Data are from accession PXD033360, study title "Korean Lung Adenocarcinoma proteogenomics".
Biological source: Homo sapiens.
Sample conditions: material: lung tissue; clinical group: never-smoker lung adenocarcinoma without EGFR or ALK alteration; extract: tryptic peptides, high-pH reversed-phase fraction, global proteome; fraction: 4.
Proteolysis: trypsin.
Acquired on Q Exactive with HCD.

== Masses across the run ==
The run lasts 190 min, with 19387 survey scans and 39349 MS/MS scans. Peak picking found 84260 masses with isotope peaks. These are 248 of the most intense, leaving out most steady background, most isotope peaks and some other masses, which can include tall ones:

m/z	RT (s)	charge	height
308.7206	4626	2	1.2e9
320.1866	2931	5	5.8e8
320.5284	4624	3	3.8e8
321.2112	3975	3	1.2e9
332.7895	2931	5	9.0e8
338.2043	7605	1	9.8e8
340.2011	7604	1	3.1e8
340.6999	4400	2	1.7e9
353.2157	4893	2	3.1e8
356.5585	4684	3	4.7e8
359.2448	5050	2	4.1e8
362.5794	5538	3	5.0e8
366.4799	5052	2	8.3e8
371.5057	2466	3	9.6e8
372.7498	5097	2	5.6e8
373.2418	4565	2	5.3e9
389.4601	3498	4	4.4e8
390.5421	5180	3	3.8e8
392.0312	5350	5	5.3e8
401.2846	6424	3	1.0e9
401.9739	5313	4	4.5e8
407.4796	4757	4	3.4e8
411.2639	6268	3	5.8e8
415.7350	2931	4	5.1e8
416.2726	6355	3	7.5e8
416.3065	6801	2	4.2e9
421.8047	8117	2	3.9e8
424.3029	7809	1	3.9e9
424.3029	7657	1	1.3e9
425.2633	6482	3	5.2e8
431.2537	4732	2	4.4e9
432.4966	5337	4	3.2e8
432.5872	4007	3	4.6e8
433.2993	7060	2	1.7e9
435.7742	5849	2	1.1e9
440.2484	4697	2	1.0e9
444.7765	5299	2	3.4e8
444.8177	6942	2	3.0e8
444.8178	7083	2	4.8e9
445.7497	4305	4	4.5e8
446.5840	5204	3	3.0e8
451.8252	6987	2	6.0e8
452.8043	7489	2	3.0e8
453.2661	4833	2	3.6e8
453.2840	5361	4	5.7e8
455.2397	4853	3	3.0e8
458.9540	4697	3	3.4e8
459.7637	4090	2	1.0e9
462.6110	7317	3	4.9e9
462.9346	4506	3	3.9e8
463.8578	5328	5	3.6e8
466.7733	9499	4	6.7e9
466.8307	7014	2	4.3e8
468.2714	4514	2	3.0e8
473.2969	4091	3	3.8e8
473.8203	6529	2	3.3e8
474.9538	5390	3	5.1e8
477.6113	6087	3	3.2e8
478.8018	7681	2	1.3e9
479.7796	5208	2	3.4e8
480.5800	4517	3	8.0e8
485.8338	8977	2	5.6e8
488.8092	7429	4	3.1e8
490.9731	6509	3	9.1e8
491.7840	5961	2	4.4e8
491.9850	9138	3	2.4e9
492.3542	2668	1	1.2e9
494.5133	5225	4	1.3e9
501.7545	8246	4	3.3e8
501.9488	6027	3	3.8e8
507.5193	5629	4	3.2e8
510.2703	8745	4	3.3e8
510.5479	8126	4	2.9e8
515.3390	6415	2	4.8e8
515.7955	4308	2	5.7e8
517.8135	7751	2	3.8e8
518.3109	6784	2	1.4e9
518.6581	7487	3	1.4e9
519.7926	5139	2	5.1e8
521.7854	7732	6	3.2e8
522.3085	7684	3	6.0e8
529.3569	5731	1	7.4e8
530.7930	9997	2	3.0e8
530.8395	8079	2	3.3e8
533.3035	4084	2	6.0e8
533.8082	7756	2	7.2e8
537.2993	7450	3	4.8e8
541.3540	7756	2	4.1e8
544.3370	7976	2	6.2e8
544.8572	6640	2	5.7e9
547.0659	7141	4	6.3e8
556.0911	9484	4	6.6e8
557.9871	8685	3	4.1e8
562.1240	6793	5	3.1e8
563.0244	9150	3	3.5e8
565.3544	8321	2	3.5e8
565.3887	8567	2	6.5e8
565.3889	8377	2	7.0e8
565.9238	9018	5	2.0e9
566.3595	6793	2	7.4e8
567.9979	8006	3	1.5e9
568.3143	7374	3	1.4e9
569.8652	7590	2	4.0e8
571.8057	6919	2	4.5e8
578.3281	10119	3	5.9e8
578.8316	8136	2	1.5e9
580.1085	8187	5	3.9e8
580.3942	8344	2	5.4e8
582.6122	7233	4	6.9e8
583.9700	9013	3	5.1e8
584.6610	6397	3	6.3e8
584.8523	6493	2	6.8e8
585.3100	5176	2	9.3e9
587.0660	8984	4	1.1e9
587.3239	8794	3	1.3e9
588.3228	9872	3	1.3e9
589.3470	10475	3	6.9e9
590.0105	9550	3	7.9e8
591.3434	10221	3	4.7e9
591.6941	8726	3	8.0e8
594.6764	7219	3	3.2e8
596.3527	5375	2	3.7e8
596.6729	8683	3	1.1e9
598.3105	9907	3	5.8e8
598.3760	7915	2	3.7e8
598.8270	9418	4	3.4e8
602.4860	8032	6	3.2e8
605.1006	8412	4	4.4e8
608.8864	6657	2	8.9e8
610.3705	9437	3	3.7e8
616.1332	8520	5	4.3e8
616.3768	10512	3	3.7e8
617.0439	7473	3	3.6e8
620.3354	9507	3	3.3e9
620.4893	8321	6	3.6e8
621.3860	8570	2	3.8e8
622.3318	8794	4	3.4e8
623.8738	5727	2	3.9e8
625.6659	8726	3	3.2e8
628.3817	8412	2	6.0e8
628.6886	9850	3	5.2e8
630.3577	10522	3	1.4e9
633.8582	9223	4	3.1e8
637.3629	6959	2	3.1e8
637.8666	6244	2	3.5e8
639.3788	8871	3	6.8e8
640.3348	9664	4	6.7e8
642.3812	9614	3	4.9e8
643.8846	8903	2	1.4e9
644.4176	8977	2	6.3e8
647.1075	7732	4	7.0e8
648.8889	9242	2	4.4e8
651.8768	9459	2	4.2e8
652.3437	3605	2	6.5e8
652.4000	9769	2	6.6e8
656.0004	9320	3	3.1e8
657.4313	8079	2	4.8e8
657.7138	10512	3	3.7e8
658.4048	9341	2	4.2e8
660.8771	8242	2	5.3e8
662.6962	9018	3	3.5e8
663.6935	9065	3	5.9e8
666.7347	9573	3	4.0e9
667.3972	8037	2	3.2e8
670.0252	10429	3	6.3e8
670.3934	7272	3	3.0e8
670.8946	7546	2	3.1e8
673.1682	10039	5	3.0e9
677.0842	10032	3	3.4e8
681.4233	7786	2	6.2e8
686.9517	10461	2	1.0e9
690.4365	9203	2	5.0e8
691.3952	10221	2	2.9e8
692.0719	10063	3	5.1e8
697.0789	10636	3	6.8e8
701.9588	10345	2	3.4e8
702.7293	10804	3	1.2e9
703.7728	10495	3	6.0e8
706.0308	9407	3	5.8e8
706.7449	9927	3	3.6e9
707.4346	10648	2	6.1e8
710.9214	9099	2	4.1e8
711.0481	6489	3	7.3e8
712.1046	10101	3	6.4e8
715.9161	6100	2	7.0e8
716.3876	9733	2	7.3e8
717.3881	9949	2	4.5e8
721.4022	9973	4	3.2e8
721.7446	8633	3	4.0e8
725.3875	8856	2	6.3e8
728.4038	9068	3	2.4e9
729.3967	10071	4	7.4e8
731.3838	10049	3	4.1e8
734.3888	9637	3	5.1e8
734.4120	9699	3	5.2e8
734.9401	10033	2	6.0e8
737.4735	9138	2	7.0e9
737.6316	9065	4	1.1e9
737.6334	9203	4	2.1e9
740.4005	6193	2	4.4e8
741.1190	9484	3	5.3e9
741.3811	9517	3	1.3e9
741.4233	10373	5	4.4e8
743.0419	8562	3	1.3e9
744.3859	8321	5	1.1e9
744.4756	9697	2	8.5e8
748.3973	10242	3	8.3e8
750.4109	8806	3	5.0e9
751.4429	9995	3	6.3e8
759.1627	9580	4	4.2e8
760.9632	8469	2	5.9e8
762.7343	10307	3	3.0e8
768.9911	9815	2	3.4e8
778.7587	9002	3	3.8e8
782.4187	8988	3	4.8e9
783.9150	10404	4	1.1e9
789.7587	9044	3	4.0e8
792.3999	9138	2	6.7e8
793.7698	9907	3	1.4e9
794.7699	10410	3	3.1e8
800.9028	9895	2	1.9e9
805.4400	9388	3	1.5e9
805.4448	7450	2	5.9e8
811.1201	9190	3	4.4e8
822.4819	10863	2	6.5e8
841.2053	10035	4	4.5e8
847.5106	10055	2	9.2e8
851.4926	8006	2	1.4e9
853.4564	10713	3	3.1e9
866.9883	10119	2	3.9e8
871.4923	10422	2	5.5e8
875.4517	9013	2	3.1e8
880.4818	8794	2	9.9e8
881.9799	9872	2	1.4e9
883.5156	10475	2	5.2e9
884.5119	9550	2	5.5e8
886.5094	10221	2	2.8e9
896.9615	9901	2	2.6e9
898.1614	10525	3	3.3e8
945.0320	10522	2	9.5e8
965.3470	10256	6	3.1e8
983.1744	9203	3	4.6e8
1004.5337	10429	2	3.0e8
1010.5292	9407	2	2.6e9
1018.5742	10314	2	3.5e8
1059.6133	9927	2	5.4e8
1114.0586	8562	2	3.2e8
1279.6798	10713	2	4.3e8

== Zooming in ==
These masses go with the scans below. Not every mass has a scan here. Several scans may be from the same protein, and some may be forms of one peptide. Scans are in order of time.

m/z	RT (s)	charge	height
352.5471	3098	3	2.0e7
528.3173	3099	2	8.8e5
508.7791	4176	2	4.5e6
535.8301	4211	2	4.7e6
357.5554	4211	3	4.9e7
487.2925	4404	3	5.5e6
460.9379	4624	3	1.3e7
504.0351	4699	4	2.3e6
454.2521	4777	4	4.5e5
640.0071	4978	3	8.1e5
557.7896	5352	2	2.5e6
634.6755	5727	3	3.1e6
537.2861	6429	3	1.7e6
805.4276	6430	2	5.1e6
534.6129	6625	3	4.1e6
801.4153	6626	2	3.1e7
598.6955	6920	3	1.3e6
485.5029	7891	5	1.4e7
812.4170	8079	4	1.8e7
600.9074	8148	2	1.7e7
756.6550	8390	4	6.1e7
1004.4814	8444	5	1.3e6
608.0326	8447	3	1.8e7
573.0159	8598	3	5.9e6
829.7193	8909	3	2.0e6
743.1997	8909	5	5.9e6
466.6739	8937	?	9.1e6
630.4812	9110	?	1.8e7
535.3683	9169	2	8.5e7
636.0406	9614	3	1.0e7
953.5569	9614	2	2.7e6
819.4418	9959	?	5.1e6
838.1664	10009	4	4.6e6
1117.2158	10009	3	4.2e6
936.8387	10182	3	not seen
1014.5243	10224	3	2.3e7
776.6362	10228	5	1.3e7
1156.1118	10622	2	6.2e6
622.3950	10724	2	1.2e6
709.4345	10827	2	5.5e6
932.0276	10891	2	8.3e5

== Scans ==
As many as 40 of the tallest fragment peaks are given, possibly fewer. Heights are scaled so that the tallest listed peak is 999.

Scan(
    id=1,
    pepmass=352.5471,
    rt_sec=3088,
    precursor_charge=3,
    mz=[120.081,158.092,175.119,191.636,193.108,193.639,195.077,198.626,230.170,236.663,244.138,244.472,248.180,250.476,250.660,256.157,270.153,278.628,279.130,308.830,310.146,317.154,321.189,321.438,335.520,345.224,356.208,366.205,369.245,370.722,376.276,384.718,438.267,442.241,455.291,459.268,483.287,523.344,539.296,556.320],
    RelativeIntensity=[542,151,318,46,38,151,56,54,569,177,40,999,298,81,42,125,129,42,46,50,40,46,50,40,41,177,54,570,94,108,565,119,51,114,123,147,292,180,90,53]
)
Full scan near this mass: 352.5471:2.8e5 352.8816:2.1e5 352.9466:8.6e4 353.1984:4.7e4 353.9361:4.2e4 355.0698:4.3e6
Match: (tmt)-RNPNGIR (prob. 99%)
Ions assigned:
* 175.119 = y1
* 345.224 = y3
* 459.268 = y4
* 556.320 = y5
* 193.639 = b1++
* 250.660 = b2++
* 356.208 = b4++
* 384.718 = b5++
* 158.092 = y1-NH3
* 442.241 = y4-NH3
* 539.296 = y5-NH3
* 270.153 = y5-NH3++
* 483.287 = b2-NH3
* 230.170 = tag ion

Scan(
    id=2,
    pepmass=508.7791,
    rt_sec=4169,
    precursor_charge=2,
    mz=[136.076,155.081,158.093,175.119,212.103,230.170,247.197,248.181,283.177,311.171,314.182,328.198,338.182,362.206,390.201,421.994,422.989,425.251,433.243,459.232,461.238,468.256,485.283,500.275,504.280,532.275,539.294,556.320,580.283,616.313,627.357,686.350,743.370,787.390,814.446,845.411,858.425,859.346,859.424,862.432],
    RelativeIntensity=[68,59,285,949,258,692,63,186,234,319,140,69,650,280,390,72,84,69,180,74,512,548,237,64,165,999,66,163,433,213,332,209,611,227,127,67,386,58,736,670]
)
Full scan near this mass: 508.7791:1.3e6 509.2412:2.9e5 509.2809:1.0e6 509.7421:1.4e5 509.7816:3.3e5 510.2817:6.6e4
Match: (tmt)-C(cam)AAPGGVR (prob. 99%)
Ions assigned:
* 175.119 = y1
* 485.283 = y5
* 556.320 = y6
* 627.357 = y7
* 314.182 = y7++
* 390.201 = b1
* 461.238 = b2
* 532.275 = b3
* 686.350 = b5
* 743.370 = b6
* 158.093 = y1-NH3
* 468.256 = y5-NH3
* 539.294 = y6-NH3
* 362.206 = a1
* 433.243 = a2
* 504.280 = a3
* 155.081 = int(PG)
* 212.103 = int(PGG)
* 311.171 = int(PGGV)
* 230.170 = tag ion

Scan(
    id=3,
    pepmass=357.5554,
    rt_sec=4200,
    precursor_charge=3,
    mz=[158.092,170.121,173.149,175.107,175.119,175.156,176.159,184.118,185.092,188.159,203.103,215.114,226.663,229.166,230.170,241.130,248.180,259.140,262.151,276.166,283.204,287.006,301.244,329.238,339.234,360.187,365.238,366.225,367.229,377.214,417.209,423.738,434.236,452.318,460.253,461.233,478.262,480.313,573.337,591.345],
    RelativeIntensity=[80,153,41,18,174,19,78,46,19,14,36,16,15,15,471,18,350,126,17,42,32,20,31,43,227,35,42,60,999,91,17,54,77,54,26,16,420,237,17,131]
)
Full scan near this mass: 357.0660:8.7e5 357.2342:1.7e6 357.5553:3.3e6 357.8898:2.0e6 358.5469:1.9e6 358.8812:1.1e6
Match: (tmt)-HIITTTR (prob. 99%)
Ions assigned:
* 175.119 = y1
* 276.166 = y2
* 377.214 = y3
* 478.262 = y4
* 591.345 = y5
* 367.229 = b1
* 184.118 = b1++
* 480.313 = b2
* 158.092 = y1-NH3
* 259.140 = y2-NH3
* 360.187 = y3-NH3
* 460.253 = y4-H2O
* 461.233 = y4-NH3
* 573.337 = y5-H2O
* 339.234 = a1
* 452.318 = a2
* 175.107 = int(TT-CO)
* 185.092 = int(TT-H2O)
* 203.103 = int(TT)
* 230.170 = tag ion

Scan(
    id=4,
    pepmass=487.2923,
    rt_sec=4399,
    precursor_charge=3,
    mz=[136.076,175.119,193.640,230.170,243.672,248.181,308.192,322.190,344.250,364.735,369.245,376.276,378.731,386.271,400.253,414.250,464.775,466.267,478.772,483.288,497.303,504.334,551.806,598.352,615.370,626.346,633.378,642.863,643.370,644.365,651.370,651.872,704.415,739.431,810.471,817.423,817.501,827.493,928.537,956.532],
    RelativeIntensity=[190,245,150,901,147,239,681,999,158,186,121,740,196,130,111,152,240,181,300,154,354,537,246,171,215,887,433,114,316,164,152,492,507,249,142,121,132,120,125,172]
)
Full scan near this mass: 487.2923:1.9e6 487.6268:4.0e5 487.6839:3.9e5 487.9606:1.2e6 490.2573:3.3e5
Match: (tmt)-RQEIAEQK(tmt) (prob. 99%)
Ions assigned:
* 376.276 = y1
* 504.334 = y2
* 633.378 = y3
* 704.415 = y4
* 817.501 = y5
* 386.271 = b1
* 193.640 = b1++
* 643.370 = b3
* 322.190 = b3++
* 378.731 = b4++
* 827.493 = b5
* 414.250 = b5++
* 956.532 = b6
* 478.772 = b6++
* 615.370 = y3-H2O
* 928.537 = y6-H2O
* 497.303 = b2-NH3
* 626.346 = b3-NH3
* 739.431 = b4-NH3
* 810.471 = b5-NH3
* 230.170 = tag ion

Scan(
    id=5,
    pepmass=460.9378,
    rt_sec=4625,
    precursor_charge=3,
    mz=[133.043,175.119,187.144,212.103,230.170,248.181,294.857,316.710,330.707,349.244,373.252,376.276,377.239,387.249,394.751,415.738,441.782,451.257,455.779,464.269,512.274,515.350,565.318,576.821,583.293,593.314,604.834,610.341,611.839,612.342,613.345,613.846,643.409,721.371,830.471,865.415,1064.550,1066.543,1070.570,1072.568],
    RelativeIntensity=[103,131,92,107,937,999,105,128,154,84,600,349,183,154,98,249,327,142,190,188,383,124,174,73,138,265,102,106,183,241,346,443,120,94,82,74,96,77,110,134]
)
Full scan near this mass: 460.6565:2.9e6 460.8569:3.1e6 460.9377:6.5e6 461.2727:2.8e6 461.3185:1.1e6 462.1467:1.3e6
Match: (tmt)-FSEQQRK(tmt) (prob. 95%)
Ions assigned:
* 376.276 = y1
* 394.751 = y4++
* 377.239 = b1
* 464.269 = b2
* 593.314 = b3
* 721.371 = b4
* 515.350 = y2-NH3
* 643.409 = y3-NH3
* 349.244 = a1
* 565.318 = a3
* 230.170 = tag ion

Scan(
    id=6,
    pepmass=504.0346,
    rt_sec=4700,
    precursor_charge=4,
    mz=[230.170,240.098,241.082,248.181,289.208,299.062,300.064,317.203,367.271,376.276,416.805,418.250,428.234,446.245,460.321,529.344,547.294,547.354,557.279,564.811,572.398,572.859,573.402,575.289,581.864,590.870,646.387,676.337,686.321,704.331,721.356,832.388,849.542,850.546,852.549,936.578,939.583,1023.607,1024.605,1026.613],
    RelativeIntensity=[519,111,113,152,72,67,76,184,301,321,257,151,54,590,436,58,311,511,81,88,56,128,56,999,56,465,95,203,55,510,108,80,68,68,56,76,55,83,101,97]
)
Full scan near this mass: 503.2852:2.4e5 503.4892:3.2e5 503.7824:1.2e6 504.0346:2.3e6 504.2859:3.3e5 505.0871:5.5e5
Match: (tmt)-SEEEQSSSSVK(tmt)K(tmt) picked at isotope +1 (prob. 99%)
Ions assigned:
* 376.276 = y1
* 367.271 = y2++
* 416.805 = y3++
* 460.321 = y4++
* 547.354 = y6++
* 590.870 = y7++
* 317.203 = b1
* 446.245 = b2
* 575.289 = b3
* 704.331 = b4
* 832.388 = b5
* 581.864 = y7-H2O++
* 646.387 = y8-NH3++
* 428.234 = b2-H2O
* 557.279 = b3-H2O
* 686.321 = b4-H2O
* 289.208 = a1
* 418.250 = a2
* 547.294 = a3
* 676.337 = a4
* 230.170 = tag ion

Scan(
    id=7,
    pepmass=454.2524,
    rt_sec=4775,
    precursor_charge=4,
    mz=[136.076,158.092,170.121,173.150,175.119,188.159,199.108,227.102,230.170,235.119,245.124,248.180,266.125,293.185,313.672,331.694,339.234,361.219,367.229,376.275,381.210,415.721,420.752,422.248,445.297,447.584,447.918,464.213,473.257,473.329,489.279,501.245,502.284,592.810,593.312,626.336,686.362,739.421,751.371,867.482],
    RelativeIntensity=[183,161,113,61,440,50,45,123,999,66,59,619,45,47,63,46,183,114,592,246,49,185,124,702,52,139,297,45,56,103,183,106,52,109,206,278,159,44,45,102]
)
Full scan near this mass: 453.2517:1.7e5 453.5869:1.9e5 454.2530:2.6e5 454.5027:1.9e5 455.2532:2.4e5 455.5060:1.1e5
Match: (tmt)-HPPEASVQIHQVSR (prob. 99%)
Ions assigned:
* 175.119 = y1
* 361.219 = y3
* 489.279 = y4
* 626.336 = y5
* 313.672 = y5++
* 739.421 = y6
* 867.482 = y7
* 367.229 = b1
* 381.210 = b5++
* 158.092 = y1-NH3
* 245.124 = y2-NH3
* 415.721 = b6-H2O++
* 339.234 = a1
* 230.170 = tag ion

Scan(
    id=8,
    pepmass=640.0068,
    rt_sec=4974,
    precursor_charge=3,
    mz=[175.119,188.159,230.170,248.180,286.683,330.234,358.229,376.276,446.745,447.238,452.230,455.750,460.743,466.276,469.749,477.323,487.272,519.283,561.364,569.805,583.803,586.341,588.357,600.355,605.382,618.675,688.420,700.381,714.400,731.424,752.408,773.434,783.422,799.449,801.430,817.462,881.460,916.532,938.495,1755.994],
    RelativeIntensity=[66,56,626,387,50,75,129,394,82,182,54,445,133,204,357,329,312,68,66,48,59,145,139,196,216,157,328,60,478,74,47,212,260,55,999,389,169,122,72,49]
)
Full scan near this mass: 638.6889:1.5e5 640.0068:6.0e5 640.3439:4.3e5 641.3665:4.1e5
Match: (tmt)-QEINSHVEM(ox)QTK(tmt) (prob. 99%)
Ions assigned:
* 376.276 = y1
* 477.323 = y2
* 605.382 = y3
* 881.460 = y5
* 358.229 = b1
* 487.272 = b2
* 600.355 = b3
* 714.400 = b4
* 801.430 = b5
* 938.495 = b6
* 469.749 = b6++
* 519.283 = b7++
* 583.803 = b8++
* 588.357 = y3-NH3
* 688.420 = y4-CH4SO
* 817.462 = y5-CH4SO
* 916.532 = y6-CH4SO
* 783.422 = b5-H2O
* 460.743 = b6-H2O++
* 330.234 = a1
* 773.434 = a5
* 618.675 = prec-CH4SO+++
* 230.170 = tag ion

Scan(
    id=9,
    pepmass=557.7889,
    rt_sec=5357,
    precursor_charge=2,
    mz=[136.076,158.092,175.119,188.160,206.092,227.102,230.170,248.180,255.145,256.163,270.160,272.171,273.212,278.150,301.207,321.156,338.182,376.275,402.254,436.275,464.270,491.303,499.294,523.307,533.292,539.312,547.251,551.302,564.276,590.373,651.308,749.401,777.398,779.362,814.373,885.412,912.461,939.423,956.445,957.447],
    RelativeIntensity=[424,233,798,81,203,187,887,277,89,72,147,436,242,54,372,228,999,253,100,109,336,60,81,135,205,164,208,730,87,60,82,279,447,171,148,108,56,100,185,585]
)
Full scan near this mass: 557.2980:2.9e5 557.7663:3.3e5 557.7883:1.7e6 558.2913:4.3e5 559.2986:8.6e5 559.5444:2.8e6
Match: (tmt)-AYSPEYR (prob. 99%)
Ions assigned:
* 175.119 = y1
* 338.182 = y2
* 564.276 = y4
* 651.308 = y5
* 814.373 = y6
* 301.207 = b1
* 464.270 = b2
* 551.302 = b3
* 777.398 = b5
* 158.092 = y1-NH3
* 321.156 = y2-NH3
* 547.251 = y4-NH3
* 533.292 = b3-H2O
* 273.212 = a1
* 436.275 = a2
* 523.307 = a3
* 749.401 = a5
* 227.102 = int(PE)
* 136.076 = imm Y
* 230.170 = tag ion

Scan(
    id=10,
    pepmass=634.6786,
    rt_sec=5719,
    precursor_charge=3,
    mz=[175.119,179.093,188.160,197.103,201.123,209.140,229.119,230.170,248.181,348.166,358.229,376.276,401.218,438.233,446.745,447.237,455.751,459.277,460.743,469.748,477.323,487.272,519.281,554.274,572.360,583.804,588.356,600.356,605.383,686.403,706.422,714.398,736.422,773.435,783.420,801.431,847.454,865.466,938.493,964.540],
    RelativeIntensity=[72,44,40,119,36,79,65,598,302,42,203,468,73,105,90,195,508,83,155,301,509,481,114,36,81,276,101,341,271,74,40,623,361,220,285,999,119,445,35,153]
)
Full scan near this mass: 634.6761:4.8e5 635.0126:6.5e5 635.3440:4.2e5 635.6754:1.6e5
Relative to scan 8, the neutral mass is about 15.98 Da lighter. Recurring here: scan 8's b5, b6, b6++, b7++, b8++, y1, y2 and y3. Moved by the same mass: that scan's y5 to 865.466.
Match: (tmt)-QEINSHVEMQTK(tmt) (prob. 99%)
Ions assigned:
* 376.276 = y1
* 477.323 = y2
* 605.383 = y3
* 736.422 = y4
* 865.466 = y5
* 964.540 = y6
* 358.229 = b1
* 487.272 = b2
* 600.356 = b3
* 714.398 = b4
* 801.431 = b5
* 938.493 = b6
* 469.748 = b6++
* 519.281 = b7++
* 583.804 = b8++
* 588.356 = y3-NH3
* 847.454 = y5-H2O
* 783.420 = b5-H2O
* 460.743 = b6-H2O++
* 459.277 = a2
* 572.360 = a3
* 686.403 = a4
* 773.435 = a5
* 201.123 = int(VE-CO)
* 229.119 = int(VE)
* 230.170 = tag ion

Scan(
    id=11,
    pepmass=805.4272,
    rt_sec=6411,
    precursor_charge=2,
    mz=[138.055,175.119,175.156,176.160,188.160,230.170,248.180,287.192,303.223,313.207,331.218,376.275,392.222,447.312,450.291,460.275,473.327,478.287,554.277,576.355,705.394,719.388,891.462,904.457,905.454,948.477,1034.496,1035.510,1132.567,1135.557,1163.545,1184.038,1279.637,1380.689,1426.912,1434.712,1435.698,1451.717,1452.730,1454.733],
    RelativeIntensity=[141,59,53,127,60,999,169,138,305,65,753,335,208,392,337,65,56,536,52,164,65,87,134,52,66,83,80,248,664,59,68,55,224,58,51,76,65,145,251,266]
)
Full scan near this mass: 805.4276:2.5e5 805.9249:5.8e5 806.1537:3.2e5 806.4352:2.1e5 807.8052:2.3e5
Match: (tmt)-TFPSGGEEEAK(tmt) (prob. 99%)
Ions assigned:
* 376.275 = y1
* 447.312 = y2
* 576.355 = y3
* 705.394 = y4
* 891.462 = y6
* 948.477 = y7
* 1035.510 = y8
* 1132.567 = y9
* 1279.637 = y10
* 331.218 = b1
* 478.287 = b2
* 719.388 = b5
* 905.454 = b7
* 1034.496 = b8
* 1163.545 = b9
* 460.275 = b2-H2O
* 303.223 = a1
* 450.291 = a2
* 230.170 = tag ion

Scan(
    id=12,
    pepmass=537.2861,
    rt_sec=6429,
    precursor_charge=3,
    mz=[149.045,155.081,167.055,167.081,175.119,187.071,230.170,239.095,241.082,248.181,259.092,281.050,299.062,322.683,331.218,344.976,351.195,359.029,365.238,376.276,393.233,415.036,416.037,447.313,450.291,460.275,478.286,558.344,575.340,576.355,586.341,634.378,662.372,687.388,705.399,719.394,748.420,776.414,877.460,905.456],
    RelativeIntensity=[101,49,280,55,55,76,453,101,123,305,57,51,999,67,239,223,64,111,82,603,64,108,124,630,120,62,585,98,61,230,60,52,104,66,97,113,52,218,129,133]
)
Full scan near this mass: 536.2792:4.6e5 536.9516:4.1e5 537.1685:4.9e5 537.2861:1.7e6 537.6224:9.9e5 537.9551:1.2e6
Same neutral mass as scan 11, at another charge and at about the same time. Shared peaks include scan 11's b1, b2, b5, b7, y1, y2, y3 and y4.
Match: (tmt)-TFPSGGEEEAK(tmt) (prob. 99%)
Ions assigned:
* 376.276 = y1
* 447.313 = y2
* 576.355 = y3
* 705.399 = y4
* 331.218 = b1
* 478.286 = b2
* 575.340 = b3
* 662.372 = b4
* 719.394 = b5
* 776.414 = b6
* 905.456 = b7
* 558.344 = y3-H2O
* 687.388 = y4-H2O
* 460.275 = b2-H2O
* 450.291 = a2
* 634.378 = a4
* 748.420 = a6
* 877.460 = a7
* 187.071 = int(GE)
* 241.082 = int(EE-H2O)
* 259.092 = int(EE)
* 230.170 = tag ion

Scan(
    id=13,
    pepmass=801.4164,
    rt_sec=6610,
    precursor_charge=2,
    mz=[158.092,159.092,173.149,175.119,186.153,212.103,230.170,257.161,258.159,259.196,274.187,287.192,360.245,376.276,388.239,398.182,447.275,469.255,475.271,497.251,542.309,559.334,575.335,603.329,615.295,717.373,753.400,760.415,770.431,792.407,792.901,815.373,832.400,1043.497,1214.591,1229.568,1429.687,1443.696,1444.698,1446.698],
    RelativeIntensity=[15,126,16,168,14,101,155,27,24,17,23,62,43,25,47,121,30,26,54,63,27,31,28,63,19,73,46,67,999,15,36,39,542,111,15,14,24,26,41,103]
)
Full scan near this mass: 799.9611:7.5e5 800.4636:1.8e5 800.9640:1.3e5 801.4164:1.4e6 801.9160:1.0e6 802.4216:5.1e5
Match: (tmt)-GTSQNDPNWVVR (prob. 99%)
Ions assigned:
* 175.119 = y1
* 274.187 = y2
* 559.334 = y4
* 770.431 = y6
* 1214.591 = y10
* 287.192 = b1
* 388.239 = b2
* 475.271 = b3
* 603.329 = b4
* 717.373 = b5
* 832.400 = b6
* 1043.497 = b8
* 1229.568 = b9
* 158.092 = y1-NH3
* 257.161 = y2-NH3
* 542.309 = y4-NH3
* 753.400 = y6-NH3
* 815.373 = b6-NH3
* 259.196 = a1
* 360.245 = a2
* 447.275 = a3
* 575.335 = a4
* 792.407 = prec-H2O++
* 792.901 = prec-NH3++
* 212.103 = int(PN)
* 398.182 = int(PNW)
* 497.251 = int(PNWV)
* 159.092 = imm W
* 230.170 = tag ion

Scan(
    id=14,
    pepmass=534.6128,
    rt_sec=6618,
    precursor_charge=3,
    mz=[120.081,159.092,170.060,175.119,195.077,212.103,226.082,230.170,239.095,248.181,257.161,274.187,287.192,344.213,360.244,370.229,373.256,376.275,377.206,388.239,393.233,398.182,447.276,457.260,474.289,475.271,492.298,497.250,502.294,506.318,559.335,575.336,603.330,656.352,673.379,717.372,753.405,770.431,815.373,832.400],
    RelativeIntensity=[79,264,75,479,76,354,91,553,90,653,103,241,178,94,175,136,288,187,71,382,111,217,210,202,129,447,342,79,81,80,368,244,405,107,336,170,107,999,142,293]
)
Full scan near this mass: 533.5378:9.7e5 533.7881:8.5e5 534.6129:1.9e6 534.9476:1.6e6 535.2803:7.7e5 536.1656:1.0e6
Same neutral mass as scan 13, in a different charge state and at about the same time. Recurring here: that scan's b3, b4, b5, b6, y1, y2, y4 and y6.
Match: (tmt)-GTSQNDPNWVVR (prob. 99%)
Ions assigned:
* 175.119 = y1
* 274.187 = y2
* 373.256 = y3
* 559.335 = y4
* 673.379 = y5
* 770.431 = y6
* 287.192 = b1
* 388.239 = b2
* 475.271 = b3
* 603.330 = b4
* 717.372 = b5
* 832.400 = b6
* 257.161 = y2-NH3
* 656.352 = y5-NH3
* 753.405 = y6-NH3
* 377.206 = y6-NH3++
* 370.229 = b2-H2O
* 457.260 = b3-H2O
* 815.373 = b6-NH3
* 360.244 = a2
* 447.276 = a3
* 575.336 = a4
* 212.103 = int(PN)
* 398.182 = int(PNW)
* 497.250 = int(PNWV)
* 159.092 = imm W
* 230.170 = tag ion

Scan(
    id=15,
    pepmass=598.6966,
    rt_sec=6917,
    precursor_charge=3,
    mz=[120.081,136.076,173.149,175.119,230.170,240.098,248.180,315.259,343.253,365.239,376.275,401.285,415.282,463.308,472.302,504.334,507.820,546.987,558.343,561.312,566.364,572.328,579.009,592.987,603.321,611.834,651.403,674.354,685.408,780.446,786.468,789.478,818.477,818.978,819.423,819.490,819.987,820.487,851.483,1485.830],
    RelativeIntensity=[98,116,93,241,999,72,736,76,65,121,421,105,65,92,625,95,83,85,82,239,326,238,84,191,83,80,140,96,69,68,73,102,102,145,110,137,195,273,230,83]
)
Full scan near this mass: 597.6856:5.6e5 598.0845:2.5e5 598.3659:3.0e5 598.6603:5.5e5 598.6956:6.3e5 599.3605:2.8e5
Match: (tmt)-QK(tmt)LDAEFQK(tmt) (prob. 99%)
Ions assigned:
* 376.275 = y1
* 504.334 = y2
* 651.403 = y3
* 780.446 = y4
* 851.483 = y5
* 472.302 = b4++
* 507.820 = b5++
* 120.081 = imm F
* 230.170 = tag ion

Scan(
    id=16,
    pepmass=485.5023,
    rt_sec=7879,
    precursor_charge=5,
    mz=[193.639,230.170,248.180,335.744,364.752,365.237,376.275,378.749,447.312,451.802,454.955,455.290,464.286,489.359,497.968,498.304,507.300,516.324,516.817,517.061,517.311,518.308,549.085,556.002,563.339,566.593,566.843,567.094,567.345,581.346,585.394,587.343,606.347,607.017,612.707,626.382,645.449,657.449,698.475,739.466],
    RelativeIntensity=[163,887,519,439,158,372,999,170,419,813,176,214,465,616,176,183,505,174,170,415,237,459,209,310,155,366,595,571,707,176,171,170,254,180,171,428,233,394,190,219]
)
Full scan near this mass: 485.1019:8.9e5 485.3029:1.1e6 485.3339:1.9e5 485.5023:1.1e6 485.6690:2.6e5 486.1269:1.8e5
Match: no peptide assigned

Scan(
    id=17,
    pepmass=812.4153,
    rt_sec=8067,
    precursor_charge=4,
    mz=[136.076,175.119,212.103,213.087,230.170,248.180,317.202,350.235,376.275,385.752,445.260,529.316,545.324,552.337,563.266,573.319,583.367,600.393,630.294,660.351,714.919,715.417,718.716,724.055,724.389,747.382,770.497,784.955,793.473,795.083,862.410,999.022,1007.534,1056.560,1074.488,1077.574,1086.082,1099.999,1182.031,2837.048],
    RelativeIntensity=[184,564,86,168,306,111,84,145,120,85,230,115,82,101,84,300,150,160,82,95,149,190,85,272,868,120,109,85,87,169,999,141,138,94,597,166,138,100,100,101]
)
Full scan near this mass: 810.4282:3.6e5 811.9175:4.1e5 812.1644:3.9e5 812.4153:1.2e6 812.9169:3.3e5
Match: unknown
Seems to contain ions of: (tmt)-SQQSSDPDPNC(cam)VDRPVEGYLAVAVVRR [z=4] - y1 175.119, b2 445.260, b3 573.319, y5 600.393, b4 660.351, b5 747.382, y7 770.497, b6 862.410, b8 1074.488

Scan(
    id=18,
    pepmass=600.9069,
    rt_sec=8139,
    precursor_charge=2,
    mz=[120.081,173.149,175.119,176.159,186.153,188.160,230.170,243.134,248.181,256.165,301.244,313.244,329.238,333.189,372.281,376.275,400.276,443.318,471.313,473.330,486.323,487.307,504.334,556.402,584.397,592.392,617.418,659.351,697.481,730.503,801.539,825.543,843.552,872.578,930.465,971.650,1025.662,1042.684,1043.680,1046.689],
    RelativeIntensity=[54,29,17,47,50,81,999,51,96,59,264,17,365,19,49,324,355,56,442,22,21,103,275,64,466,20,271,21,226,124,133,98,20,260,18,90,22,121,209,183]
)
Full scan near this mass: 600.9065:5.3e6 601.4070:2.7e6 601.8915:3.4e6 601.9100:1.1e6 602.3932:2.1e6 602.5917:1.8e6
Match: (tmt)-VAALIQK(tmt) (prob. 80%); or (tmt)-VAALLQK(tmt) (prob. 20%)
The sequence fits with Ile and with Leu.
Ions assigned (top candidate):
* 376.275 = y1
* 504.334 = y2
* 617.418 = y3
* 730.503 = y4
* 801.539 = y5
* 872.578 = y6
* 329.238 = b1
* 400.276 = b2
* 471.313 = b3
* 584.397 = b4
* 697.481 = b5
* 825.543 = b6
* 486.323 = y2-H2O
* 487.307 = y2-NH3
* 301.244 = a1
* 372.281 = a2
* 443.318 = a3
* 556.402 = a4
* 592.392 = prec-NH3++
* 256.165 = int(AAL)
* 230.170 = tag ion

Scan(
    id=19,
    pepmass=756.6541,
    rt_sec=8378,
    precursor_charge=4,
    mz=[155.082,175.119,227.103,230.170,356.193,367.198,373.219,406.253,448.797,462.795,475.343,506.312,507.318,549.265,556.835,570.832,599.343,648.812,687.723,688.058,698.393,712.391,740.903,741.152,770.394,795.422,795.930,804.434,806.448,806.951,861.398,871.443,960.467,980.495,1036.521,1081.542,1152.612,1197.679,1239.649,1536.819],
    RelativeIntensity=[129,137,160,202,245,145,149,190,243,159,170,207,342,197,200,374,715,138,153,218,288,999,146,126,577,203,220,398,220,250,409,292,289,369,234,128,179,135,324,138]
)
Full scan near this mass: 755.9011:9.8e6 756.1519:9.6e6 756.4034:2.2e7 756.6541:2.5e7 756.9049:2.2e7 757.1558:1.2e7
Match: (tmt)-RLTGPGLSEGPEPSISVM(ox)VTGGPWPTR (prob. 90%)
Ions assigned:
* 175.119 = y1
* 373.219 = y3
* 770.394 = y7
* 871.443 = y8
* 406.253 = b6++
* 462.795 = b7++
* 506.312 = b8++
* 570.832 = b9++
* 1197.679 = b10
* 599.343 = b10++
* 712.391 = b12++
* 804.434 = b14++
* 356.193 = y3-NH3
* 1152.612 = y11-CH4SO
* 1239.649 = y12-CH4SO
* 1536.819 = y15-CH4SO
* 795.422 = b14-H2O++
* 155.082 = int(GP)
* 227.103 = int(PE)
* 230.170 = tag ion
* 795.930 = b14-H2O++ iso1

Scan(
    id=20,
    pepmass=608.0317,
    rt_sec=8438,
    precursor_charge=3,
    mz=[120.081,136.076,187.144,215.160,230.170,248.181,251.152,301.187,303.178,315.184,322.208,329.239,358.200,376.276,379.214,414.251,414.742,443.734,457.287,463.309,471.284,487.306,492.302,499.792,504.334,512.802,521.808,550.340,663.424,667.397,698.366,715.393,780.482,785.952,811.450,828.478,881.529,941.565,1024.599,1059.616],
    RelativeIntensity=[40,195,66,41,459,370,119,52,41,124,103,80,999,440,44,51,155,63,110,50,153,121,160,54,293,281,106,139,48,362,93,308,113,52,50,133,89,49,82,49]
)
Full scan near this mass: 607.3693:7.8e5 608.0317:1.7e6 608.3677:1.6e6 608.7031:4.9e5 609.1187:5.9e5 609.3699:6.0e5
Match: (tmt)-RDVDIITLYQK(tmt) (prob. 99%)
Ions assigned:
* 376.276 = y1
* 504.334 = y2
* 667.397 = y3
* 780.482 = y4
* 881.529 = y5
* 251.152 = b2++
* 715.393 = b4
* 358.200 = b4++
* 828.478 = b5
* 414.742 = b5++
* 941.565 = b6
* 471.284 = b6++
* 521.808 = b7++
* 487.306 = y2-NH3
* 698.366 = b4-NH3
* 811.450 = b5-NH3
* 1024.599 = b7-H2O
* 512.802 = b7-H2O++
* 136.076 = imm Y
* 230.170 = tag ion

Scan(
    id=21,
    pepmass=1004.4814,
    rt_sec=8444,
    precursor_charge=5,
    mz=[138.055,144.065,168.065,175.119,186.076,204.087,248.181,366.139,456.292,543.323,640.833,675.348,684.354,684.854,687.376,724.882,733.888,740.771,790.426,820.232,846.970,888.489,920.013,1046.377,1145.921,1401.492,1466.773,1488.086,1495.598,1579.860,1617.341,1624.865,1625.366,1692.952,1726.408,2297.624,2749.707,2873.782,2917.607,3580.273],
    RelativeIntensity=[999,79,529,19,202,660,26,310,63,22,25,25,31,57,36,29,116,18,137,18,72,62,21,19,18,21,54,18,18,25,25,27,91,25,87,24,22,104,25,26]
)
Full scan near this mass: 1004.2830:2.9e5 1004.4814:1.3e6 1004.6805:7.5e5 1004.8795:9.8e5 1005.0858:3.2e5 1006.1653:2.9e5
Match: (tmt)-NK(tmt)GC(cam)SSSTSVLLTLDNNVVNGSSPAIR with an N-glycan of about 1769 Da, composition not settled, taking the precursor as the M+1 isotope peak (prob. 90%)
Ions assigned:
* 175.119 = y1
* 456.292 = y4
* 543.323 = y5
* 687.376 = y7
* 640.833 = b8++
* 684.354 = b9++
* 1466.773 = b10
* 733.888 = b10++
* 1579.860 = b11
* 790.426 = b11++
* 1692.952 = b12
* 846.970 = b12++
* 675.348 = b9-H2O++
* 724.882 = b10-H2O++
* 888.489 = b13-H2O++
* 138.055 = HexNAc fragment oxonium
* 144.065 = HexNAc fragment oxonium
* 168.065 = HexNAc-2H2O oxonium
* 186.076 = HexNAc-H2O oxonium
* 204.087 = HexNAc oxonium
* 366.139 = HexHexNAc oxonium
* 1624.865 = Y0++
* 1726.408 = Y1++
* 1625.366 = Y0++ iso1

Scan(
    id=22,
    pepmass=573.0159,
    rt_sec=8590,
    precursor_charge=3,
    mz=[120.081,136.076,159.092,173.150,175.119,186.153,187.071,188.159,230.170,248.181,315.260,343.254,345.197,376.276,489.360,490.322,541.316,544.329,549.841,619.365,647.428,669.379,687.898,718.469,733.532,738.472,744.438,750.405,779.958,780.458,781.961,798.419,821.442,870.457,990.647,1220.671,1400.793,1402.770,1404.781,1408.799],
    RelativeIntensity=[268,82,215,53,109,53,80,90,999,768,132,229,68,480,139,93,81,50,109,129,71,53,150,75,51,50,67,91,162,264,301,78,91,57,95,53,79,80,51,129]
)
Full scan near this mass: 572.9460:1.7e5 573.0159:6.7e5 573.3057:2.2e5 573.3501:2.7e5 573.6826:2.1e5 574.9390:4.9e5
Match: (tmt)-LFEMAYK(tmt)K(tmt) (prob. 99%)
Ions assigned:
* 376.276 = y1
* 733.532 = y2
* 549.841 = y5++
* 687.898 = y7++
* 343.254 = b1
* 490.322 = b2
* 619.365 = b3
* 750.405 = b4
* 821.442 = b5
* 315.260 = a1
* 120.081 = imm F
* 136.076 = imm Y
* 230.170 = tag ion

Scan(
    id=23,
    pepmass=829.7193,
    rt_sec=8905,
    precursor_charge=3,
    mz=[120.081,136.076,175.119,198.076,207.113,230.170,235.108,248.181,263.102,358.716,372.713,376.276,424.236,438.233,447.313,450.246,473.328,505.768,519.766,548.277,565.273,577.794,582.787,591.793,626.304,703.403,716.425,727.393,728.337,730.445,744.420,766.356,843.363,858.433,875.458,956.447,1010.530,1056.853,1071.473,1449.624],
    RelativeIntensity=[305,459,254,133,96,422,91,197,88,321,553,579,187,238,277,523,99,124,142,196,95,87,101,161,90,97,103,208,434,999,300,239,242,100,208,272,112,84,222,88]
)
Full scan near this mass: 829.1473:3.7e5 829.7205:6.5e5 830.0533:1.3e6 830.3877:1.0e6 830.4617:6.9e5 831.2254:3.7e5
Match: (tmt)-RSAAEMYGSSFDLDYDFQR (prob. 99%)
Ions assigned:
* 175.119 = y1
* 450.246 = y3
* 565.273 = y4
* 728.337 = y5
* 843.363 = y6
* 956.447 = y7
* 1071.473 = y8
* 1449.624 = y12
* 744.420 = b5
* 372.713 = b5++
* 875.458 = b6
* 438.233 = b6++
* 519.766 = b7++
* 548.277 = b8++
* 591.793 = b9++
* 766.356 = b12++
* 727.393 = b5-NH3
* 858.433 = b6-NH3
* 582.787 = b9-H2O++
* 626.304 = b10-H2O++
* 716.425 = a5
* 207.113 = int(SF-CO)
* 235.108 = int(SF)
* 263.102 = int(FD)
* 120.081 = imm F
* 136.076 = imm Y
* 230.170 = tag ion

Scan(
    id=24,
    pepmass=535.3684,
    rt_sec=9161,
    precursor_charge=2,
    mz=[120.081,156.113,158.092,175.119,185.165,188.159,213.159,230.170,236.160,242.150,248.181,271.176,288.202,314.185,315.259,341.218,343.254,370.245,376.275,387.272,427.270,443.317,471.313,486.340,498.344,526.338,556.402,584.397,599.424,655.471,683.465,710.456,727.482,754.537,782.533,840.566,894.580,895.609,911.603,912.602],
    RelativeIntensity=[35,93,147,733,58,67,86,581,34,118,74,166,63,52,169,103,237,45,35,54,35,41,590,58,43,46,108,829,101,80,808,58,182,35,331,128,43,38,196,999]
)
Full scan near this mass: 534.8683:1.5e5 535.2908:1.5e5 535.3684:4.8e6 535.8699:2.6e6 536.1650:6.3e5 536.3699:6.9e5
Match: (tmt)-LQLVVLR (prob. 99%)
Ions assigned:
* 175.119 = y1
* 288.202 = y2
* 387.272 = y3
* 486.340 = y4
* 599.424 = y5
* 727.482 = y6
* 343.254 = b1
* 471.313 = b2
* 584.397 = b3
* 683.465 = b4
* 782.533 = b5
* 895.609 = b6
* 158.092 = y1-NH3
* 271.176 = y2-NH3
* 370.245 = y3-NH3
* 710.456 = y6-NH3
* 315.259 = a1
* 443.317 = a2
* 556.402 = a3
* 655.471 = a4
* 754.537 = a5
* 185.165 = int(LV-CO)
* 213.159 = int(LV)
* 242.150 = int(QL)
* 341.218 = int(QLV)
* 230.170 = tag ion

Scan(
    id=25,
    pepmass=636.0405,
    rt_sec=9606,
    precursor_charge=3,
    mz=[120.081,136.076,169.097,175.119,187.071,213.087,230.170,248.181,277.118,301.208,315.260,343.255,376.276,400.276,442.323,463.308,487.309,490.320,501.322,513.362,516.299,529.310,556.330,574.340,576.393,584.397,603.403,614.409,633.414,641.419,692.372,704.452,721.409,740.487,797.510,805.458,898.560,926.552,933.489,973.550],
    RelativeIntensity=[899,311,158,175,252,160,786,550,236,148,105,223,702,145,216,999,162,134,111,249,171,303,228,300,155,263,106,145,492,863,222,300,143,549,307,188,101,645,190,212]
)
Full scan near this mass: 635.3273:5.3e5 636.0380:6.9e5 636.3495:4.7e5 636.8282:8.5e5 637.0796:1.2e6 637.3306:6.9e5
Match: (tmt)-IVAAGVGEFEAGISK(tmt) (prob. 99%)
Ions assigned:
* 376.276 = y1
* 463.308 = y2
* 576.393 = y3
* 633.414 = y4
* 704.452 = y5
* 343.255 = b1
* 442.323 = b2
* 513.362 = b3
* 584.397 = b4
* 641.419 = b5
* 740.487 = b6
* 797.510 = b7
* 926.552 = b8
* 315.260 = a1
* 898.560 = a8
* 187.071 = int(GE)
* 277.118 = int(EF)
* 120.081 = imm F
* 230.170 = tag ion

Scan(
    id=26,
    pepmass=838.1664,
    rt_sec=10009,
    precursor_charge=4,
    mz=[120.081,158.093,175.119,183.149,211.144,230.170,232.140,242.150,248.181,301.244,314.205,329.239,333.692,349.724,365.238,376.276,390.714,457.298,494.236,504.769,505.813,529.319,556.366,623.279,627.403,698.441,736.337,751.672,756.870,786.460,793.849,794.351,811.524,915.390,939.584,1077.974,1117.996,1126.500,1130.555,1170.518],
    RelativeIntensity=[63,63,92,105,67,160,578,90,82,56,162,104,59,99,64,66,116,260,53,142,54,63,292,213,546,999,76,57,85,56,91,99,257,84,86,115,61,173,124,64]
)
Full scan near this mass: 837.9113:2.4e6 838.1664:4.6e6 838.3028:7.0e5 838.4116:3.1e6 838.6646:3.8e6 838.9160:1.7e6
Match: (tmt)-VQVAALQASPPLDQDDRAFEVMDEFDGR picked at isotope +1 (prob. 99%)
Ions assigned:
* 175.119 = y1
* 232.140 = y2
* 494.236 = y4
* 623.279 = y5
* 736.337 = y12++
* 793.849 = y13++
* 915.390 = y15++
* 1077.974 = y18++
* 1126.500 = y19++
* 329.239 = b1
* 457.298 = b2
* 556.366 = b3
* 627.403 = b4
* 698.441 = b5
* 811.524 = b6
* 939.584 = b7
* 158.093 = y1-NH3
* 1117.996 = y19-NH3++
* 301.244 = a1
* 183.149 = int(PL-CO)
* 211.144 = int(PL)
* 242.150 = int(LQ)
* 120.081 = imm F
* 230.170 = tag ion
* 794.351 = y13++ iso1

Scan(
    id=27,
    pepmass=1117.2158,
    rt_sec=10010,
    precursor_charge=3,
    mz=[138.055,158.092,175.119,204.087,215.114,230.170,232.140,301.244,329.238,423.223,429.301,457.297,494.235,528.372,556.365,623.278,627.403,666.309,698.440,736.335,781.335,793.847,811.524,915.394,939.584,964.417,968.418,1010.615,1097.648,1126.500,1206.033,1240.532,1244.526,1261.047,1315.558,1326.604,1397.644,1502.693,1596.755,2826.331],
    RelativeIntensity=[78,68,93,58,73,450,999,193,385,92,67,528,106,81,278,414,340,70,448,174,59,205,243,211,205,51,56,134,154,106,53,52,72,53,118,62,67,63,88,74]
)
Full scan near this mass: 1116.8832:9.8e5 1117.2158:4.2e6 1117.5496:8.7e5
Match: (tmt)-VQVAALQASPPLDQDDRAFEVMDEFDGR picked at isotope +1 (prob. 90%)
Ions assigned:
* 175.119 = y1
* 232.140 = y2
* 494.235 = y4
* 623.278 = y5
* 968.418 = y8
* 1244.526 = y10
* 1315.558 = y11
* 736.335 = y12++
* 793.847 = y13++
* 915.394 = y15++
* 1126.500 = y19++
* 329.238 = b1
* 457.297 = b2
* 556.365 = b3
* 627.403 = b4
* 698.440 = b5
* 811.524 = b6
* 939.584 = b7
* 1010.615 = b8
* 1097.648 = b9
* 158.092 = y1-NH3
* 215.114 = y2-NH3
* 1261.047 = y22-NH3++
* 301.244 = a1
* 429.301 = a2
* 528.372 = a3
* 423.223 = int(PPLD)
* 666.309 = int(PPLDQD)
* 230.170 = tag ion

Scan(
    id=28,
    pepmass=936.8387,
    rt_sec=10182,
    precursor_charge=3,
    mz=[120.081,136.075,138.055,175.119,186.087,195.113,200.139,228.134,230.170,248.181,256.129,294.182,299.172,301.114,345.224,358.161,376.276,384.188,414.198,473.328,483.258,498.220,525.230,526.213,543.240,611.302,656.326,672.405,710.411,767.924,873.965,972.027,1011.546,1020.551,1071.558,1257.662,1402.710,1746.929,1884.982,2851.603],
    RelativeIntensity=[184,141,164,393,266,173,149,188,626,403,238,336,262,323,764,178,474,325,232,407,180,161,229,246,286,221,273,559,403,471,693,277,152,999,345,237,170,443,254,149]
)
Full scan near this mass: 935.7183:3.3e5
Match: IEDANLIPPVPDDK(tmt)FQDLVDAVR (prob. 99%)
Ions assigned:
* 175.119 = y1
* 345.224 = y3
* 672.405 = y6
* 710.411 = y10++
* 767.924 = y11++
* 972.027 = y15++
* 1020.551 = y16++
* 358.161 = b3
* 543.240 = b5
* 656.326 = b6
* 1746.929 = b14
* 1011.546 = b16++
* 525.230 = b5-H2O
* 526.213 = b5-NH3
* 186.087 = int(AN)
* 195.113 = int(PP)
* 200.139 = int(NL-CO)
* 228.134 = int(NL)
* 294.182 = int(PPV)
* 299.172 = int(ANL)
* 301.114 = int(DAN)
* 414.198 = int(DANL)
* 120.081 = imm F
* 230.170 = tag ion

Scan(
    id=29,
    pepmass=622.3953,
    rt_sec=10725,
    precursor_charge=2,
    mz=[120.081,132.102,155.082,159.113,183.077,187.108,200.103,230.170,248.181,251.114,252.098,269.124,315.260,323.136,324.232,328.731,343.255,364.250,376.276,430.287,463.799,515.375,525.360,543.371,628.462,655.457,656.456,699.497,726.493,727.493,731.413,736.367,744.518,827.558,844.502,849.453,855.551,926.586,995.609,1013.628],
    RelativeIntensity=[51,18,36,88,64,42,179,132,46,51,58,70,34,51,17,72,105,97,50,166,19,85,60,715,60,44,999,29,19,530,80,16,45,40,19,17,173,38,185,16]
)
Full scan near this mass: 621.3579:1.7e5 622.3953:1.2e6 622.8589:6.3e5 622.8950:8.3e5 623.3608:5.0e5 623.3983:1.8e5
Match: (tmt)-LSLLAQASVI (prob. 99%)
Ions assigned:
* 132.102 = y1
* 343.255 = b1
* 430.287 = b2
* 543.371 = b3
* 656.456 = b4
* 727.493 = b5
* 855.551 = b6
* 926.586 = b7
* 1013.628 = b8
* 525.360 = b3-H2O
* 995.609 = b8-H2O
* 315.260 = a1
* 515.375 = a3
* 628.462 = a4
* 699.497 = a5
* 827.558 = a6
* 159.113 = int(SV-CO)
* 187.108 = int(SV)
* 200.103 = int(AQ)
* 230.170 = tag ion

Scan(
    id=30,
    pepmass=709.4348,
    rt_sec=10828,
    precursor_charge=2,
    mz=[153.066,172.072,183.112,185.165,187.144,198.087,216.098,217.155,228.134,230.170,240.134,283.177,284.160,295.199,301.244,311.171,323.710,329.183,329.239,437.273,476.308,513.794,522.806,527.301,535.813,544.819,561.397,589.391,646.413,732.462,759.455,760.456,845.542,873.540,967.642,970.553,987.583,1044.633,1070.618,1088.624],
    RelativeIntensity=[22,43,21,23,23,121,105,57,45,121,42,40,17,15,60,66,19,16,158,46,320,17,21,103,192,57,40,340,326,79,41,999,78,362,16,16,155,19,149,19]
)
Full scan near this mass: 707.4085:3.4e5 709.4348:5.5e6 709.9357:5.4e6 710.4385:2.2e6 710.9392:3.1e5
Match: (tmt)-VFIGNLNTLVV (prob. 99%)
Ions assigned:
* 217.155 = y2
* 329.239 = b1
* 476.308 = b2
* 589.391 = b3
* 646.413 = b4
* 760.456 = b5
* 873.540 = b6
* 987.583 = b7
* 1088.624 = b8
* 970.553 = b7-NH3
* 1070.618 = b8-H2O
* 301.244 = a1
* 561.397 = a3
* 732.462 = a5
* 845.542 = a6
* 172.072 = int(GN)
* 198.087 = int(NT-H2O)
* 216.098 = int(NT)
* 228.134 = int(NL)
* 311.171 = int(LNT-H2O)
* 329.183 = int(LNT)
* 230.170 = tag ion

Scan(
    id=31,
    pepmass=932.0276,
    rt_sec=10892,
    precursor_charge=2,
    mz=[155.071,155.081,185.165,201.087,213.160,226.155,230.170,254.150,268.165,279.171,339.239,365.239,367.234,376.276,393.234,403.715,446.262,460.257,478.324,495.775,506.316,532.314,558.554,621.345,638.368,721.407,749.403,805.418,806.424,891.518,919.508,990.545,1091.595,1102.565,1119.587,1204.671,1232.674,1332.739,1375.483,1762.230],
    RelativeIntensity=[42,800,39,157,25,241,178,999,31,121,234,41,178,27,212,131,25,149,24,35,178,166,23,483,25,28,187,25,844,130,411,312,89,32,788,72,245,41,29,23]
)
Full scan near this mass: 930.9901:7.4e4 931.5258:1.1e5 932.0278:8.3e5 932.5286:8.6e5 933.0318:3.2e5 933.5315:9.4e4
Match: (tmt)-YIDQGIAELVPGVLF (prob. 99%)
Ions assigned:
* 279.171 = y2
* 532.314 = y5
* 393.234 = b1
* 506.316 = b2
* 621.345 = b3
* 749.403 = b4
* 806.424 = b5
* 919.508 = b6
* 990.545 = b7
* 1119.587 = b8
* 1232.674 = b9
* 1102.565 = b8-NH3
* 365.239 = a1
* 478.324 = a2
* 721.407 = a4
* 891.518 = a6
* 1091.595 = a8
* 1204.671 = a9
* 155.081 = int(PG)
* 185.165 = int(LV-CO)
* 201.087 = int(AE)
* 213.160 = int(LV)
* 254.150 = int(VPG)
* 367.234 = int(LVPG)
* 230.170 = tag ion

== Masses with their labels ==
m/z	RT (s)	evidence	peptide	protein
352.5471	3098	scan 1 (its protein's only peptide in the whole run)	(tmt)-RNPNGIR	KYNU (rests on one peptide)
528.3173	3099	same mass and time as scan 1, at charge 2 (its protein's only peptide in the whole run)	(tmt)-RNPNGIR	KYNU (rests on one peptide)
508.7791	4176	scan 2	(tmt)-C(cam)AAPGGVR	TNKS1BP1
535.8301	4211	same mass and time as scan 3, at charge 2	(tmt)-HIITTTR	BPNT1
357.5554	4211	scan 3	(tmt)-HIITTTR	BPNT1
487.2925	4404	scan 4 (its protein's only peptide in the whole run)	(tmt)-RQEIAEQK(tmt)	KIF3B (or a close relative) (rests on one peptide)
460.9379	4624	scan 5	(tmt)-FSEQQRK(tmt)	LTBP1
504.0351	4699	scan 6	(tmt)-SEEEQSSSSVK(tmt)K(tmt) picked at isotope +1	HNRNPC
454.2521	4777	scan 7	(tmt)-HPPEASVQIHQVSR	LTBP1
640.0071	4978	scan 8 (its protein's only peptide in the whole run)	(tmt)-QEINSHVEM(ox)QTK(tmt)	SERPINA7 (rests on one peptide)
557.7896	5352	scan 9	(tmt)-AYSPEYR	TJP2
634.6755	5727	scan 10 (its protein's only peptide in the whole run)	(tmt)-QEINSHVEMQTK(tmt)	SERPINA7 (rests on one peptide)
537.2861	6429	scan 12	(tmt)-TFPSGGEEEAK(tmt)	TNKS1BP1
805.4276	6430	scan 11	(tmt)-TFPSGGEEEAK(tmt)	TNKS1BP1
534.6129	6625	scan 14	(tmt)-GTSQNDPNWVVR	THBS1
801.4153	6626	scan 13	(tmt)-GTSQNDPNWVVR	THBS1
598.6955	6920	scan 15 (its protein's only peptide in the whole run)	(tmt)-QK(tmt)LDAEFQK(tmt)	PRKRIP1 (rests on one peptide)
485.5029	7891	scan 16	unknown	-
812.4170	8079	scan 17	unknown	-
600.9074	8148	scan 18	(tmt)-VAALIQK(tmt) (I or L uncertain)	BLMH (or a close relative)
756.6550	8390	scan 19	(tmt)-RLTGPGLSEGPEPSISVM(ox)VTGGPWPTR	MZB1
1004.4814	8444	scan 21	(tmt)-NK(tmt)GC(cam)SSSTSVLLTLDNNVVNGSSPAIR with an N-glycan of about 1769 Da, composition not settled, taking the precursor as the M+1 isotope peak	THBS1
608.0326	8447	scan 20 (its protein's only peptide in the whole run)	(tmt)-RDVDIITLYQK(tmt)	UGT1A6 (rests on one peptide)
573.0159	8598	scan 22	(tmt)-LFEMAYK(tmt)K(tmt)	HSPA9
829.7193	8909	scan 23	(tmt)-RSAAEMYGSSFDLDYDFQR	a variant or close relative of HNRNPC
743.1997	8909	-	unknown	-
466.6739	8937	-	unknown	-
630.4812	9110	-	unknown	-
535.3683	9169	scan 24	(tmt)-LQLVVLR	TJP2
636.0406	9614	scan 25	(tmt)-IVAAGVGEFEAGISK(tmt)	EEF1A1 (or a close relative)
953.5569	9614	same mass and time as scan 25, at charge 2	(tmt)-IVAAGVGEFEAGISK(tmt)	EEF1A1 (or a close relative)
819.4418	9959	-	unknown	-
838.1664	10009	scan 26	(tmt)-VQVAALQASPPLDQDDRAFEVMDEFDGR picked at isotope +1	TJP2
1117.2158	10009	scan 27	(tmt)-VQVAALQASPPLDQDDRAFEVMDEFDGR picked at isotope +1	TJP2
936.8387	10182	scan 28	IEDANLIPPVPDDK(tmt)FQDLVDAVR	THBS1
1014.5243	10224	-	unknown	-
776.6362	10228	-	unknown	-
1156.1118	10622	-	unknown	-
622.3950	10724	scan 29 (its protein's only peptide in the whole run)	(tmt)-LSLLAQASVI	SETX (rests on one peptide)
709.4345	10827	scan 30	(tmt)-VFIGNLNTLVV	HNRNPC (or a close relative)
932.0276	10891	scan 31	(tmt)-YIDQGIAELVPGVLF	RUVBL1

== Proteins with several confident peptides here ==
- Scans 2, 11 and 12: 2 peptides of 182 kDa tankyrase-1-binding protein (TNKS1BP1, Q9C0C2). These scans cover residues 136-143 and 403-413 of its 1729 residues.
- Scans 5 and 7: 2 peptides of Latent-transforming growth factor beta-binding protein 1 (LTBP1, Q14766). These scans cover residues 489-502 and 906-912 of its 1721 residues.
- Scans 6, 23 and 30: 3 peptides of Heterogeneous nuclear ribonucleoproteins C1/C2 (HNRNPC, P07910) or of its close relatives.
- Scans 9, 24, 26 and 27: 3 peptides of Tight junction protein 2 (TJP2, Q9UDY2). These scans cover residues 122-149, 264-270 and 377-383 of its 1190 residues.
- Scans 13, 14, 21 and 28: 3 peptides of Thrombospondin-1 (THBS1, P07996). These scans cover residues 61-83, 229-255 and 969-980 of its 1170 residues.